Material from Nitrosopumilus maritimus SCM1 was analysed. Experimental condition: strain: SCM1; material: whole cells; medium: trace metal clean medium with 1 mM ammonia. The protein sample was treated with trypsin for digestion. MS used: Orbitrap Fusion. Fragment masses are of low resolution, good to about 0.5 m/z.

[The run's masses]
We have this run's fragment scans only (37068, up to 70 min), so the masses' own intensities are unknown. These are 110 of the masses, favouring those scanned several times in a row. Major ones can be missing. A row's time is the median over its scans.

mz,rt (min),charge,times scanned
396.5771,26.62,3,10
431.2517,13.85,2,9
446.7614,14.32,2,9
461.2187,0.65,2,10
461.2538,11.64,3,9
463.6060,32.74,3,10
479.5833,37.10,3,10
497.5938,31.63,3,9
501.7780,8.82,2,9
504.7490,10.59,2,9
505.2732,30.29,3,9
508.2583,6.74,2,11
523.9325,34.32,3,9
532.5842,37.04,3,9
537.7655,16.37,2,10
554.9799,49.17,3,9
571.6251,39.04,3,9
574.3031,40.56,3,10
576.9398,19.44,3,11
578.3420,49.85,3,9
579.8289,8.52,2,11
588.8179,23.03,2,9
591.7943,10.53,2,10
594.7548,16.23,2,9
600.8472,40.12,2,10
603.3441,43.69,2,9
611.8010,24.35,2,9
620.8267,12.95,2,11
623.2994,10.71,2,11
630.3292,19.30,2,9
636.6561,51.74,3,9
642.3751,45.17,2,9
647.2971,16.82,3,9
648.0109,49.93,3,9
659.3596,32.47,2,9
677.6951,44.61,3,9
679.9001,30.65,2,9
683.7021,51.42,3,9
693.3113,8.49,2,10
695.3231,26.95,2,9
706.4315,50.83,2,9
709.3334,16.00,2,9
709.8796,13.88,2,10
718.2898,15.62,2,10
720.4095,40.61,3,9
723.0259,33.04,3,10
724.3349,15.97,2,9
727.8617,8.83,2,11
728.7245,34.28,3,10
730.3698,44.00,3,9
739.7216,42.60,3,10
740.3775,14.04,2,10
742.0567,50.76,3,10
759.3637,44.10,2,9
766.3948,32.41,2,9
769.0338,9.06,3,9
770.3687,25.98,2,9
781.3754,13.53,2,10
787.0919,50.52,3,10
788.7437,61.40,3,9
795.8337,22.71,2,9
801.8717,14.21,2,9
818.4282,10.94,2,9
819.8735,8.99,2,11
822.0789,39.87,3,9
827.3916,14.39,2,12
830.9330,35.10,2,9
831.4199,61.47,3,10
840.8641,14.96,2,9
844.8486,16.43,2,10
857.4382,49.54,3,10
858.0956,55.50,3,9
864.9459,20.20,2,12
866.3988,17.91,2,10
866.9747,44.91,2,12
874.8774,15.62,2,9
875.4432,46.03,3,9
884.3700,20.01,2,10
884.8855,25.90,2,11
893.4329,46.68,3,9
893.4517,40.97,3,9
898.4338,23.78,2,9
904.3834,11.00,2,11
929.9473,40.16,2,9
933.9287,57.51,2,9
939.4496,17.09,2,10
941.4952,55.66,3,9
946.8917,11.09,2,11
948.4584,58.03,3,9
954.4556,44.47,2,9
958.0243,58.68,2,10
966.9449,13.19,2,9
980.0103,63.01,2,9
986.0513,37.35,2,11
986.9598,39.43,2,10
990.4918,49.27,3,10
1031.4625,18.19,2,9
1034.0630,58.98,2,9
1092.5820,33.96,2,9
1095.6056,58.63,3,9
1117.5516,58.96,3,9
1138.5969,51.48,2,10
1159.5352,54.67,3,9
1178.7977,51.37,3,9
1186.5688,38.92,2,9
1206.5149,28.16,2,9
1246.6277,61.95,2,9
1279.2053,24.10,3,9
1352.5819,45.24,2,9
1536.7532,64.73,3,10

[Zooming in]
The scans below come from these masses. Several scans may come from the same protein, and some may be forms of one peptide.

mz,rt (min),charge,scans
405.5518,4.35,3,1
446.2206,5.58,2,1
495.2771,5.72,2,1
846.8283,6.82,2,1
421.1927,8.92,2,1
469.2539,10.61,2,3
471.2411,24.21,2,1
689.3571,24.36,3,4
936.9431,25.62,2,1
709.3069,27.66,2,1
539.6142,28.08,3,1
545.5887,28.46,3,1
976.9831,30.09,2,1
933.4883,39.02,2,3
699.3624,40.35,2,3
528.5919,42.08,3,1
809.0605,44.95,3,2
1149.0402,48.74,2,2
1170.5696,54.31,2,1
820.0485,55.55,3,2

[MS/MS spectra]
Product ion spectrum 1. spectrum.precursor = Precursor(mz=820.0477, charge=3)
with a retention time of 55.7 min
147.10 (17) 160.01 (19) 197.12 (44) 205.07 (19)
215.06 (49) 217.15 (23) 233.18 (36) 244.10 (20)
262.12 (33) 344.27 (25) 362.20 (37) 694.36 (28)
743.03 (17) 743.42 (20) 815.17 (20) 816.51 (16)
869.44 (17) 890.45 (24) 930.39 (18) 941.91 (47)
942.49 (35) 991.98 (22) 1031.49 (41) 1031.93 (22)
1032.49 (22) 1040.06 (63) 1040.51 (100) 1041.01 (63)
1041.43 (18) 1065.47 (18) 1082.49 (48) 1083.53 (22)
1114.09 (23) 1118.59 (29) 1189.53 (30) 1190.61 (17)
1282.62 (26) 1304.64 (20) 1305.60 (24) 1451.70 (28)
Candidates:
1. MTFPVFNGLFDASTDYFKDDK, 0.99
Annotation:
y1 147.10
y2 262.12
y7 930.39
y8 1031.49
y9 1118.59
y10 1189.53
y11 1304.64
y12 1451.70
y16^2+ 941.91
y18^2+ 1040.06
y19^3+ 743.03
b2 233.18
b2-H2O 215.06
a2 205.07
b3-H2O or b6^2+ 362.20
y10 M+1 1190.61

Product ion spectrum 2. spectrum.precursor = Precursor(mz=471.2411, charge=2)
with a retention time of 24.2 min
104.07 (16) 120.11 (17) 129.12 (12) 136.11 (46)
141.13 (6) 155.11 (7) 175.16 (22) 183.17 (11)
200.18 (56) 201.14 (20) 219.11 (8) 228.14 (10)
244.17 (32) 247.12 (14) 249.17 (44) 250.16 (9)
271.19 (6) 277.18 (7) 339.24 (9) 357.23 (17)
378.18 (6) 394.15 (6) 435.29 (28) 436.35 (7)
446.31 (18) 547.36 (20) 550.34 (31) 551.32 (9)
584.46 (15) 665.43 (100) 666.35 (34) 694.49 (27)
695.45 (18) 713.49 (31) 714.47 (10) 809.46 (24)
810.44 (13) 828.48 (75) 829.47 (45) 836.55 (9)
Candidates:
1. IYDDFIR, 0.99
Annotation:
y1 175.16
y3 435.29
y4 550.34
y5 665.43
y6 828.48
b2 277.18
y2-NH3 271.19
a2 249.17
Imm-F 120.11
Imm-Y 136.11
y3 M+1 436.35
y4 M+1 551.32
y5 M+1 666.35
y6 M+1 829.47

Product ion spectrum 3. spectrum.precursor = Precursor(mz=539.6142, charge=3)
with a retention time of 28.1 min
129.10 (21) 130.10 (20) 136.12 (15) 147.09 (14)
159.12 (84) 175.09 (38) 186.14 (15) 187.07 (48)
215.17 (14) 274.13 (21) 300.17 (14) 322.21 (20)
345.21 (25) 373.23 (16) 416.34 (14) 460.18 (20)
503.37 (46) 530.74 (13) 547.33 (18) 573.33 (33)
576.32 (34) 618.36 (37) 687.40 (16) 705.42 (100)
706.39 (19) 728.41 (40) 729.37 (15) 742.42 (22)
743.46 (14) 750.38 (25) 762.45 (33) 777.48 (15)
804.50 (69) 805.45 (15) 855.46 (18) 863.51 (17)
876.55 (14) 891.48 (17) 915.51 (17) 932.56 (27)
Candidates:
1. KLQEENIWSDLNK, 0.70
2. other, 0.30
Annotation:
y1 147.09
y5 576.32
y6 762.45
b6 742.42
b7 855.46
y1-H2O 129.10
Imm-W 159.12
b6 M+1 743.46

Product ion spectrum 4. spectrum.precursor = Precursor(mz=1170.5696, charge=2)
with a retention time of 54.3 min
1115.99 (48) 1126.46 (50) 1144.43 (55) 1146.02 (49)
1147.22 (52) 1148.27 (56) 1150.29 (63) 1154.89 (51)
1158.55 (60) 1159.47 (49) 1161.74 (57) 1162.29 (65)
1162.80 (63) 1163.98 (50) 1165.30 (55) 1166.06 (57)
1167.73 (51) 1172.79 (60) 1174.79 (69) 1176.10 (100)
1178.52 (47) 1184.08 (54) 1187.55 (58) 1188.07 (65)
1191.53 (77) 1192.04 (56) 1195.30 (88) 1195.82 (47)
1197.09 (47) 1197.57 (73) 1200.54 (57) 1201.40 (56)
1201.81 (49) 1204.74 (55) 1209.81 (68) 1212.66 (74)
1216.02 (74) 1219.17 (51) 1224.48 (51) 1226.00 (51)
Candidates:
1. M[Oxidation]QISDMIIINGIGFEDWVDK, 0.25
2. MQISDM[Oxidation]IIINGIGFEDWVDK, 0.05
3. other, 0.70
These differ only in where the modification sits.
Annotation for the first candidate:
prec-H2O^2+ 1161.74

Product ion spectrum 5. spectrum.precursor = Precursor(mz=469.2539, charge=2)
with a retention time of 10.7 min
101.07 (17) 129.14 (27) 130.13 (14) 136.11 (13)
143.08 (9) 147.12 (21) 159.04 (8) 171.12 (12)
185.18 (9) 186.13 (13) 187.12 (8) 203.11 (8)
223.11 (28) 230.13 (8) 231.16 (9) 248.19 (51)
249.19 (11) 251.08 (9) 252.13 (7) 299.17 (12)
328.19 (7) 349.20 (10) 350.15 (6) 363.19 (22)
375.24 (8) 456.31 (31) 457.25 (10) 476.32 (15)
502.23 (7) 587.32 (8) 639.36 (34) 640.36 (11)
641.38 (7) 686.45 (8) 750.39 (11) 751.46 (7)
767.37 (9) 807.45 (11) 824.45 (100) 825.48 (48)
Candidates:
1. IGQYLDTK, 0.99
Annotation:
y1 147.12
y2 248.19
y3 363.19
y4 476.32
y5 639.36
y6 767.37
y7 824.45
b2 171.12
b3 299.17
y1-H2O 129.14
y2-H2O 230.13
y2-NH3 231.16
y6-NH3 750.39
y6-H2O^2+ 375.24
y7-NH3 807.45
a2 143.08
Imm-Y 136.11
y5 M+1 640.36
y7 M+1 825.48

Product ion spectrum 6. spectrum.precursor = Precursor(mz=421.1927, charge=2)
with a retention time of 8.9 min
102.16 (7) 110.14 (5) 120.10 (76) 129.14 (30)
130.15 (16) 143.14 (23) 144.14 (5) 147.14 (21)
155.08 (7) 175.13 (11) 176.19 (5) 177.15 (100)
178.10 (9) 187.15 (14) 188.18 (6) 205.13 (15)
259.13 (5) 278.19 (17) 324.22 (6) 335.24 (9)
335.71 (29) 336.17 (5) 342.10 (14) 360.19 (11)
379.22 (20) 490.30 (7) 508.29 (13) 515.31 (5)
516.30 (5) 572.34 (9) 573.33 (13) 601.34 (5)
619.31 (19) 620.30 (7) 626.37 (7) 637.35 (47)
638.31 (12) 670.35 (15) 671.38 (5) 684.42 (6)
Candidates:
1. GFEETMK, 0.99
Annotation:
y1 147.14
y2 278.19
y3 379.22
y4 508.29
y5 637.35
b2 205.13
y1-H2O 129.14
y4-H2O 490.30
y5-H2O 619.31
b2-H2O 187.15
a2 177.15
Imm-F 120.10
y5 M+1 638.31

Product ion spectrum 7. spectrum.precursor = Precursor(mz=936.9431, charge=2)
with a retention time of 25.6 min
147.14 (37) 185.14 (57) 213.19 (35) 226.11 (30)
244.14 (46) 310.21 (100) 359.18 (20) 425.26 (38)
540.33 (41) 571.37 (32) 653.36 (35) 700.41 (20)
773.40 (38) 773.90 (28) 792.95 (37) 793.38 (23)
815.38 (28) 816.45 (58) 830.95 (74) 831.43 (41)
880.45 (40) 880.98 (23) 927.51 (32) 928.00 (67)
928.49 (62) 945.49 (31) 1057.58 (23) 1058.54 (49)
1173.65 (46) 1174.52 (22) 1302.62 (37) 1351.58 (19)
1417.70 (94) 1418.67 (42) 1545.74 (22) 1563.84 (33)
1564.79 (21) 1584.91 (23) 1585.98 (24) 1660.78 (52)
Candidates:
1. IVDKDEDLEYLDDYK, 0.99
Annotation:
y1 147.14
y2 310.21
y3 425.26
y4 540.33
y5 653.36
y6 816.45
y7 945.49
y8 1058.54
y9 1173.65
y10 1302.62
y11 1417.70
y12 1545.74
y12^2+ 773.40
y13 1660.78
y13^2+ 830.95
y14^2+ 880.45
b2 213.19
b5 571.37
b6 700.41
b7 815.38
b9 1057.58
b13 1563.84
a2 185.14
prec-H2O^2+ 928.00
y9 M+1 1174.52
y11 M+1 1418.67
b13 M+1 1564.79

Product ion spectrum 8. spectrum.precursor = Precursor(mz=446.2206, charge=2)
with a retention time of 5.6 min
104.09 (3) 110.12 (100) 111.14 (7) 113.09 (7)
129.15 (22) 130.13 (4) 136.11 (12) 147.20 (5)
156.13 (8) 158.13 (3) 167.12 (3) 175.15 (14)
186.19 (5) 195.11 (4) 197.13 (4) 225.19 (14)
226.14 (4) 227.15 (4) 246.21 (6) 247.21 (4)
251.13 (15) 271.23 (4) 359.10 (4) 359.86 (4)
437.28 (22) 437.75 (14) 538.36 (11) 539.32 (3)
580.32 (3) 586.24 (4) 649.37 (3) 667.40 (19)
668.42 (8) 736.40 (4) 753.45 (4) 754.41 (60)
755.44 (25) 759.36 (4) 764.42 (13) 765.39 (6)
Candidates:
1. HSESYLR, 0.99
Annotation:
y1 175.15
y4 538.36
y5 667.40
y6 754.41
b2 225.19
y1-NH3 158.13
y2-NH3 271.23
y5-H2O 649.37
y6-H2O 736.40
b5-H2O 586.24
a2 197.13
prec-H2O^2+ 437.28
Imm-Y 136.11
y4 M+1 539.32
y5 M+1 668.42
y6 M+1 755.44

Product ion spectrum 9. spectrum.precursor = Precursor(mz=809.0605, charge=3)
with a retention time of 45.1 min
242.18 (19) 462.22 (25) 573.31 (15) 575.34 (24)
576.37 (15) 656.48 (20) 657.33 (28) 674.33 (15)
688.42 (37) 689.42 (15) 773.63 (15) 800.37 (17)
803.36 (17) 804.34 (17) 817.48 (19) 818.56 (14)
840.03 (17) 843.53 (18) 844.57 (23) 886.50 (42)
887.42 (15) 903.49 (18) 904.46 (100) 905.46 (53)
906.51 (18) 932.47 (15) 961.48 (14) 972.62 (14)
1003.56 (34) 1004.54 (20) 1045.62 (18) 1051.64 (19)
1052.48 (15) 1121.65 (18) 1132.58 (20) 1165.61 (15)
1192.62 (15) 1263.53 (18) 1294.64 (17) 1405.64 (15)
Candidates:
1. KESESLETVQENFSELLDAEK, 0.99
Annotation:
y4 462.22
y5 575.34
y6 688.42
y7 817.48
y9 1051.64
y10 1165.61
y11 1294.64
b6 674.33
b7 803.36
b9 1003.56
y7-NH3 800.37
y12-NH3 1405.64
b6-NH3 657.33
y8-H2O or b8-H2O 886.50
y8 or b8 904.46
y6 M+1 689.42
b9 M+1 1004.54
y9 M+1 1052.48

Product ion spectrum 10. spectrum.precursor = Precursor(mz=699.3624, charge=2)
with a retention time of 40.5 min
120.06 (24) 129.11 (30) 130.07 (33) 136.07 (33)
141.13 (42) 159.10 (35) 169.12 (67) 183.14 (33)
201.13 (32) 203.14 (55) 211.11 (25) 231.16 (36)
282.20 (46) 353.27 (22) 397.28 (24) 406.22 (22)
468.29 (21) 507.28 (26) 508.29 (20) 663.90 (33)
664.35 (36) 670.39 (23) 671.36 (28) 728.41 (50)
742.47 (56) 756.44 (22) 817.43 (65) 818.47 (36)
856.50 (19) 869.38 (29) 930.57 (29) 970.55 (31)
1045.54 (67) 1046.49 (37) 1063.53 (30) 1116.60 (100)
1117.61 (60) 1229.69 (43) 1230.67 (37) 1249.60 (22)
Candidates:
1. APLADIFYTGMAK, 0.99
Annotation:
y4 406.22
y5 507.28
y6 670.39
y7 817.43
y8 930.57
y9 1045.54
y10 1116.60
y11 1229.69
y12^2+ 663.90
b2 169.12
b3 282.20
b4 353.27
b5 468.29
b7 728.41
y1-H2O 129.11
y2-NH3 201.13
a2 141.13
Imm-F 120.06
Imm-Y 136.07
y7 M+1 818.47
y9 M+1 1046.49
y10 M+1 1117.61
y11 M+1 1230.67

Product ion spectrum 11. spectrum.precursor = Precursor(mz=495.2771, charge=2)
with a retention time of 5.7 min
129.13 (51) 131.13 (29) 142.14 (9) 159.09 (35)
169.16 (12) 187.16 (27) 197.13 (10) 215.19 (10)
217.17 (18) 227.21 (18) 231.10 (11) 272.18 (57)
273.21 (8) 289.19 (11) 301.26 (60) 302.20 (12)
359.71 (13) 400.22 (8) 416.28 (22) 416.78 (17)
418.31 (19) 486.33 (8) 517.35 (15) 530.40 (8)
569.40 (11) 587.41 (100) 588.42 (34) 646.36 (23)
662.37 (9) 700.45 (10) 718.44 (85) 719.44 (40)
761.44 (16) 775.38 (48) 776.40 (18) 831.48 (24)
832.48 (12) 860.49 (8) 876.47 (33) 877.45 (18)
Candidates:
1. SALMGTKPGK, 0.99
Annotation:
y3 301.26
y5 530.40
y6 587.41
y7 718.44
y7^2+ 359.71
y8 831.48
y8^2+ 416.28
b2 159.09
b3 272.18
y1-H2O 129.13
y2-NH3 187.16
y6-H2O 569.40
y7-H2O 700.45
a2 131.13
prec-H2O^2+ 486.33
y6 M+1 588.42
y7 M+1 719.44
y8 M+1 832.48

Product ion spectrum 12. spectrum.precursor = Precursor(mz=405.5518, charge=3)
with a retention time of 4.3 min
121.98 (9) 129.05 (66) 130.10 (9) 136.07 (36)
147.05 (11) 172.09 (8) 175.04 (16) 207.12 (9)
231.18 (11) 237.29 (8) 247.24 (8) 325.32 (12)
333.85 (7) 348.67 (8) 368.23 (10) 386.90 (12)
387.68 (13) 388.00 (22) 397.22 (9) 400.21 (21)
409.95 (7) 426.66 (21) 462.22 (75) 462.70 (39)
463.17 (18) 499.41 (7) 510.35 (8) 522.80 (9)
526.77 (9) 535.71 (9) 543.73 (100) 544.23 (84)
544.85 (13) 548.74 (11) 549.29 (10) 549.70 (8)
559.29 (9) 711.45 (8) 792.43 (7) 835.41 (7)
Candidates:
1. KYAGERPHTR, 0.99
Annotation:
y1 175.04
y3^2+ 207.12
y4 510.35
y5^2+ 333.85
y7^2+ 426.66
y8^2+ 462.22
y9^2+ 543.73
b5 549.29
y7-NH3 835.41
Imm-Y 136.07

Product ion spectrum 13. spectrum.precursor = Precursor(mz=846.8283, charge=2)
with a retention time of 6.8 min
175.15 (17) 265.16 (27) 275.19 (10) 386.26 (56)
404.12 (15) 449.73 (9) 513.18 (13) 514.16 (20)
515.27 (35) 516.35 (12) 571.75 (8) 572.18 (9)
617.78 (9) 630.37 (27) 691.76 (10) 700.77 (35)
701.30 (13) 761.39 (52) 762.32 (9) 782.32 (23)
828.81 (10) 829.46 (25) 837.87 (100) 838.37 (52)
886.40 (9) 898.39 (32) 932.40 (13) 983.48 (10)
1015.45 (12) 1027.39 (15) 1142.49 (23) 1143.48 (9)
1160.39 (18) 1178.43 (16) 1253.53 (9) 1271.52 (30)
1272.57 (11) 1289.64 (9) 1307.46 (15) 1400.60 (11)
Candidates:
1. EYEEDEHMDEPNR, 0.99
Annotation:
y1 175.15
y3 386.26
y4 515.27
y5 630.37
y6 761.39
y7 898.39
y7^2+ 449.73
y8 1027.39
y8^2+ 514.16
y9 1142.49
y9^2+ 571.75
y10 1271.52
y11 1400.60
y11^2+ 700.77
y12^2+ 782.32
b7 932.40
b9 1178.43
b10 1307.46
y10-H2O 1253.53
y11-H2O^2+ 691.76
b2-H2O 275.19
b3-H2O 404.12
b9-H2O 1160.39
a2 265.16
prec-H2O^2+ 837.87
y4 M+1 516.35
y6 M+1 762.32
y9 M+1 1143.48
y10 M+1 1272.57

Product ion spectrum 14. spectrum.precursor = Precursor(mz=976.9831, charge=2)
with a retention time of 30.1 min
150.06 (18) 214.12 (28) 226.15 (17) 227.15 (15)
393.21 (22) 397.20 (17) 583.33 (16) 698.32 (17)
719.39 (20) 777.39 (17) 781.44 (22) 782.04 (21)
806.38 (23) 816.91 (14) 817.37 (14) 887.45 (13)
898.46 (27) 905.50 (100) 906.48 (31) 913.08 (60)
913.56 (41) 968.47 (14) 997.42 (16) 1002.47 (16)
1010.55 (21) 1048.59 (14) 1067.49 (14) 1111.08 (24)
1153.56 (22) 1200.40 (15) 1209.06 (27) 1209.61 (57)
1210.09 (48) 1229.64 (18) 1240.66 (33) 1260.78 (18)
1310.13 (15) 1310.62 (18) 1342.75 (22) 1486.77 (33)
Candidates:
1. ISGC[Carbamidomethyl]EFLQLPPNPTDHK, 0.60
2. other, 0.40
Annotation:
y8 905.50
b9 1048.59
y8-H2O 887.45
y8 M+1 906.48

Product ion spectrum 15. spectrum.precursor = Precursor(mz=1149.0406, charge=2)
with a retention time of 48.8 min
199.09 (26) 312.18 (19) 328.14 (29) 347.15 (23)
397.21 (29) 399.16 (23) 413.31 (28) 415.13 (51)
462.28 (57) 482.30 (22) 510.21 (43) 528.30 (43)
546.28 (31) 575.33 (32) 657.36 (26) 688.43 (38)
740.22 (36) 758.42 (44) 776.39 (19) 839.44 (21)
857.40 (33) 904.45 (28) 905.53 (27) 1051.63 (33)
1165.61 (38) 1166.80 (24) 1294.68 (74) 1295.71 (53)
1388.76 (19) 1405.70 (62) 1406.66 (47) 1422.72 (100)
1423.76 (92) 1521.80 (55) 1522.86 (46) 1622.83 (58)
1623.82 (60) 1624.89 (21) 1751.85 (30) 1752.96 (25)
Compared with scan 9, this peptide measures about 128.09 Da lighter. Shared peaks include scan 9's y4, y5, y6, y9, y10 and y11. Moved by the same mass: that scan's b6 to 546.28 (b5 here).
Candidates:
1. ESESLETVQENFSELLDAEK, 0.99
Annotation:
y3 347.15
y4 462.28
y5 575.33
y6 688.43
y8 904.45
y9 1051.63
y10 1165.61
y11 1294.68
y12 1422.72
y13 1521.80
y14 1622.83
y15 1751.85
b5 546.28
b7 776.39
y12-NH3 1405.70
b2-H2O 199.09
b3-H2O 328.14
b4-H2O 415.13
b5-H2O 528.30
b6-H2O 657.36
b7-H2O 758.42
b8-H2O 857.40
y10 M+1 1166.80
y11 M+1 1295.71
y12-NH3 M+1 1406.66
y12 M+1 1423.76
y13 M+1 1522.86
y14 M+1 1623.82
y15 M+1 1752.96

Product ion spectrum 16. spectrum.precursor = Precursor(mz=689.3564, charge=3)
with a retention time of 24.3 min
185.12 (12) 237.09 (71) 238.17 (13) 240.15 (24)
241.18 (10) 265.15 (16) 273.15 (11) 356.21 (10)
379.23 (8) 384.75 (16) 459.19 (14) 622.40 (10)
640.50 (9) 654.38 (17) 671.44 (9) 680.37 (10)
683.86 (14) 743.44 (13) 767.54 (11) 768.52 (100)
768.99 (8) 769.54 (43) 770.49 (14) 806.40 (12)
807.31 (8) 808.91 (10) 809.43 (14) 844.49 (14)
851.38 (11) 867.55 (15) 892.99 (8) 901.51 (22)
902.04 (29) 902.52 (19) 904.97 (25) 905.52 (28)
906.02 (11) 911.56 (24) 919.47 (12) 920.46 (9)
Candidates:
1. EKPTEITEEELIESYKK, 0.90
Annotation:
y5 654.38
y6 767.54
y15^2+ 904.97
b2-H2O 240.15
b6-H2O 680.37

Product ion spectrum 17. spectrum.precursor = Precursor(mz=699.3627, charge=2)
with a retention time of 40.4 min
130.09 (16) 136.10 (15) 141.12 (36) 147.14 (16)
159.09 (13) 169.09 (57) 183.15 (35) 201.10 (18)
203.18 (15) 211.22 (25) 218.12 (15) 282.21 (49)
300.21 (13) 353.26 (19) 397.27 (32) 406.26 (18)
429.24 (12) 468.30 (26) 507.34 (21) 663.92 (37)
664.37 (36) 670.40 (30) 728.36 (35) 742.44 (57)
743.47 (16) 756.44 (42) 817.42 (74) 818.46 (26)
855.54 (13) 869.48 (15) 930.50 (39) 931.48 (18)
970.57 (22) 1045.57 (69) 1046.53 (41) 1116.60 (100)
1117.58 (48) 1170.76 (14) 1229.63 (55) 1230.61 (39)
Same precursor as scan 10 and at about the same time. The peaks in common include scan 10's y5, y6, y7, y8, y9, y10, y11 and y12^2+.
Candidates:
1. APLADIFYTGMAK, 0.99
Annotation:
y1 147.14
y2 218.12
y4 406.26
y5 507.34
y6 670.40
y7 817.42
y8 930.50
y9 1045.57
y10 1116.60
y11 1229.63
y12^2+ 663.92
b2 169.09
b3 282.21
b4 353.26
b5 468.30
b7 728.36
y1-NH3 130.09
y2-NH3 201.10
a2 141.12
Imm-Y 136.10
y7 M+1 818.46
y8 M+1 931.48
y9 M+1 1046.53
y10 M+1 1117.58
y11 M+1 1230.61

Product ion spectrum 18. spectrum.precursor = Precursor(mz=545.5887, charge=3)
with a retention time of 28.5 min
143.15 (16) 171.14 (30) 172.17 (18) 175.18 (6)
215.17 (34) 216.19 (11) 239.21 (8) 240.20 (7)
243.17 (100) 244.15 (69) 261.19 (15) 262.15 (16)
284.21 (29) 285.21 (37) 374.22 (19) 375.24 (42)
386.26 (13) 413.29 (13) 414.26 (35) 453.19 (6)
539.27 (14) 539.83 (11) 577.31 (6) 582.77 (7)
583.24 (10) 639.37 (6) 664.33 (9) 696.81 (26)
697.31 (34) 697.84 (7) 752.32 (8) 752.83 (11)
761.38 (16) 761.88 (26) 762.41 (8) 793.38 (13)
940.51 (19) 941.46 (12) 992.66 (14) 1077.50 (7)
Candidates:
1. LEDLSHFESC[Carbamidomethyl]IER, 0.99
Annotation:
y1 175.18
y4 577.31
y5 664.33
y6 793.38
y7 940.51
y8 1077.50
y8^2+ 539.27
y9^2+ 583.24
y10^2+ 639.37
y11^2+ 697.31
y12^2+ 761.38
b2 243.17
y12-H2O^2+ 752.32
b4-H2O 453.19
a2 215.17
y7 M+1 941.46

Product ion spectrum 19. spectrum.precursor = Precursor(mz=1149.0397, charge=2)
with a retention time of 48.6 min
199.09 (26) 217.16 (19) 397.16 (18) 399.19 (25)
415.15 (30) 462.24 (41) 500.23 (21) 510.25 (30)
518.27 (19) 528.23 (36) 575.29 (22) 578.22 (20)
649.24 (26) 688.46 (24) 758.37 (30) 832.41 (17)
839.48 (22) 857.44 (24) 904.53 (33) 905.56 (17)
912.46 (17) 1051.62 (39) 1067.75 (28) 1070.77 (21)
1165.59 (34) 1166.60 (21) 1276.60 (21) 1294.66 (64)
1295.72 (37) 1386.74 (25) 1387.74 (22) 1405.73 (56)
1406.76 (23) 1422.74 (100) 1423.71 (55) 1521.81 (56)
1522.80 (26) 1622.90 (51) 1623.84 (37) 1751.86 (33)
The same precursor as scan 15 and at about the same time. The peaks in common include scan 15's y8, y9, y10, y11, y12, y13, y14 and y15.
Candidates:
1. ESESLETVQENFSELLDAEK, 0.99
Annotation:
y4 462.24
y5 575.29
y6 688.46
y8 904.53
y9 1051.62
y10 1165.59
y11 1294.66
y12 1422.74
y13 1521.81
y14 1622.90
y15 1751.86
b2 217.16
y11-H2O 1276.60
y12-NH3 1405.73
b2-H2O 199.09
b4-H2O 415.15
b5-H2O 528.23
b7-H2O 758.37
b8-H2O 857.44
a5 518.27
y8 M+1 905.56
y10 M+1 1166.60
y11 M+1 1295.72
y12-NH3 M+1 1406.76
y12 M+1 1423.71
y13 M+1 1522.80
y14 M+1 1623.84

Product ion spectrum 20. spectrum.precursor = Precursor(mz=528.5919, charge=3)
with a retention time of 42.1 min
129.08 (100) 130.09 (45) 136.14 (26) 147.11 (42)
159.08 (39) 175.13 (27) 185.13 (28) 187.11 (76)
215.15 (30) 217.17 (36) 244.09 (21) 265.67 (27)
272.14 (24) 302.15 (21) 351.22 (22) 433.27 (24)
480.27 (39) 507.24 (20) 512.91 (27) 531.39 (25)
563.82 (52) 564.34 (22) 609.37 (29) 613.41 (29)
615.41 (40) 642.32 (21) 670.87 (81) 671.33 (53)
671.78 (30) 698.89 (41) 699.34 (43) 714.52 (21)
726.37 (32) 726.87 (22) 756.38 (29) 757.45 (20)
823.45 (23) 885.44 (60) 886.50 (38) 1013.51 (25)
Candidates:
1. GGEDVLKEFEEGFK, 0.99
Annotation:
y1 147.11
y3 351.22
y4 480.27
y5 609.37
y6 756.38
y7 885.44
y8 1013.51
y8^2+ 507.24
y9^2+ 563.82
y10^2+ 613.41
y11^2+ 670.87
b3 244.09
b7 699.34
y1-H2O 129.08
y7 M+1 886.50

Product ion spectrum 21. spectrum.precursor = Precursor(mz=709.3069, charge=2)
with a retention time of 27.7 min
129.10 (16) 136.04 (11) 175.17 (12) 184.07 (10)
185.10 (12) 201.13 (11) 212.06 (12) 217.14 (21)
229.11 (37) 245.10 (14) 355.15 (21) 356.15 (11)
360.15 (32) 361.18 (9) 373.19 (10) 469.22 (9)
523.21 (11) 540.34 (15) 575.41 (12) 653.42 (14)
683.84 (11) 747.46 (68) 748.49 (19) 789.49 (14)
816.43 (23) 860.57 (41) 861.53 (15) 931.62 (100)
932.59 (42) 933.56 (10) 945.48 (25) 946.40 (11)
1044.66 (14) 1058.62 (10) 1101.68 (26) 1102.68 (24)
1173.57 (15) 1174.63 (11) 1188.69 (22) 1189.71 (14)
Against scan 7, this peptide measures about 455.27 Da lighter. Shared peaks include that scan's y4, y5, y6, y7, y8 and y9. Moved by the same mass: that scan's b6 to 245.10 (b2 here), b7 to 360.15 (b3 here).
Candidates:
1. DEDLEYLDDYK, 0.99
Annotation:
y4 540.34
y5 653.42
y6 816.43
y7 945.48
y8 1058.62
y9 1173.57
b2 245.10
b3 360.15
y1-H2O 129.10
y4-NH3 523.21
a2 217.14
Imm-Y 136.04
b3 M+1 361.18
y7 M+1 946.40
y9 M+1 1174.63

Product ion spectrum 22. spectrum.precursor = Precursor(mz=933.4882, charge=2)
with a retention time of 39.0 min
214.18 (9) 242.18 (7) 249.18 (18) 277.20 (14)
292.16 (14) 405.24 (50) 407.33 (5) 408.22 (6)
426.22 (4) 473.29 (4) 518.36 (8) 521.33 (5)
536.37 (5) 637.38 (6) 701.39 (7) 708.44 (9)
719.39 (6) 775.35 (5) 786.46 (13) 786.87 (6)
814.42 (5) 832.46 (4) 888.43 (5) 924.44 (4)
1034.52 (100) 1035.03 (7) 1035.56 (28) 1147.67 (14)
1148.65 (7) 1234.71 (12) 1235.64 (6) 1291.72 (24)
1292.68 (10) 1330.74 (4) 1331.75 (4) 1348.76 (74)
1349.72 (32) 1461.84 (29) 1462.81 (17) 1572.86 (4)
Candidates:
1. IYQLGGSLPNDATEFIK, 0.99
Annotation:
y3 407.33
y4 536.37
y5 637.38
y6 708.44
y9 1034.52
y10 1147.67
y11 1234.71
y12 1291.72
y13 1348.76
y14 1461.84
b2 277.20
b3 405.24
b4 518.36
b7 719.39
b8 832.46
y2-H2O 242.18
y15-NH3 1572.86
y15-H2O^2+ 786.46
b7-H2O 701.39
b8-H2O 814.42
a2 249.18
y10 M+1 1148.65
y11 M+1 1235.64
y12 M+1 1292.68
y13 M+1 1349.72
y14 M+1 1462.81

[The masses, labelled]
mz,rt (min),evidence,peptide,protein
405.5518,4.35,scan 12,KYAGERPHTR,DNA protection during starvation protein (A9A4N9)
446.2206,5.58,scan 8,HSESYLR,Uncharacterized protein (A9A337)
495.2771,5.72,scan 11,SALMGTKPGK,Uncharacterized protein (A9A337)
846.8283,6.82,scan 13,EYEEDEHMDEPNR,Periplasmic solute binding protein (A9A1N6)
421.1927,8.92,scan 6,GFEETMK,Uncharacterized protein (A9A337)
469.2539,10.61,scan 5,IGQYLDTK,Uncharacterized protein (A9A337)
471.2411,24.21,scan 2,IYDDFIR,Protein GrpE (A9A134)
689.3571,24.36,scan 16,EKPTEITEEELIESYKK,Uncharacterized protein (A9A337)
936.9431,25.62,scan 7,IVDKDEDLEYLDDYK,Uncharacterized protein (A9A337)
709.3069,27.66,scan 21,DEDLEYLDDYK,Uncharacterized protein (A9A337)
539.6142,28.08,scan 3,KLQEENIWSDLNK (uncertain),"Uncharacterized protein (A9A337), if the peptide is right"
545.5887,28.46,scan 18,LEDLSHFESC[Carbamidomethyl]IER,DNA protection during starvation protein (A9A4N9)
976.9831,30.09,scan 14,ISGC[Carbamidomethyl]EFLQLPPNPTDHK (uncertain),"DNA protection during starvation protein (A9A4N9), if the peptide is right"
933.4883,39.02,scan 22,IYQLGGSLPNDATEFIK,DNA protection during starvation protein (A9A4N9)
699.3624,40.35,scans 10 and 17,APLADIFYTGMAK,Uncharacterized protein (A9A337)
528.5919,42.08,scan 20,GGEDVLKEFEEGFK,Uncharacterized protein (A9A337)
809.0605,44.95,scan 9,KESESLETVQENFSELLDAEK,Protein GrpE (A9A134)
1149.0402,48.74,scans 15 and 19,ESESLETVQENFSELLDAEK,Protein GrpE (A9A134)
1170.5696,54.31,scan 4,M[Oxidation]QISDMIIINGIGFEDWVDK (only a guess),"Periplasmic solute binding protein (A9A1N6), if the peptide is right"
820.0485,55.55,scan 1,MTFPVFNGLFDASTDYFKDDK,Uncharacterized protein (A9A337)

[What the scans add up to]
- Scans 1, 5, 6, 7, 8, 10, 11, 16, 17, 20 and 21: 10 peptides of Uncharacterized protein (Nmar_0269, A9A337). These scans cover residues 12-21, 120-140, 165-179, 196-209, 213-220, 223-239, 256-268 and 307-320 of its 373 residues. Scan 3 may belong here too.
- Scans 2, 9, 15 and 19: 3 peptides of Protein GrpE (Nmar_0095, A9A134). These scans cover residues 25-45 and 91-97 of its 187 residues.
- Scans 12, 18 and 22: 3 peptides of DNA protection during starvation protein (Nmar_1121, A9A4N9). These scans cover residues 67-96 and 177-186 of its 195 residues. Scan 14 may belong here too.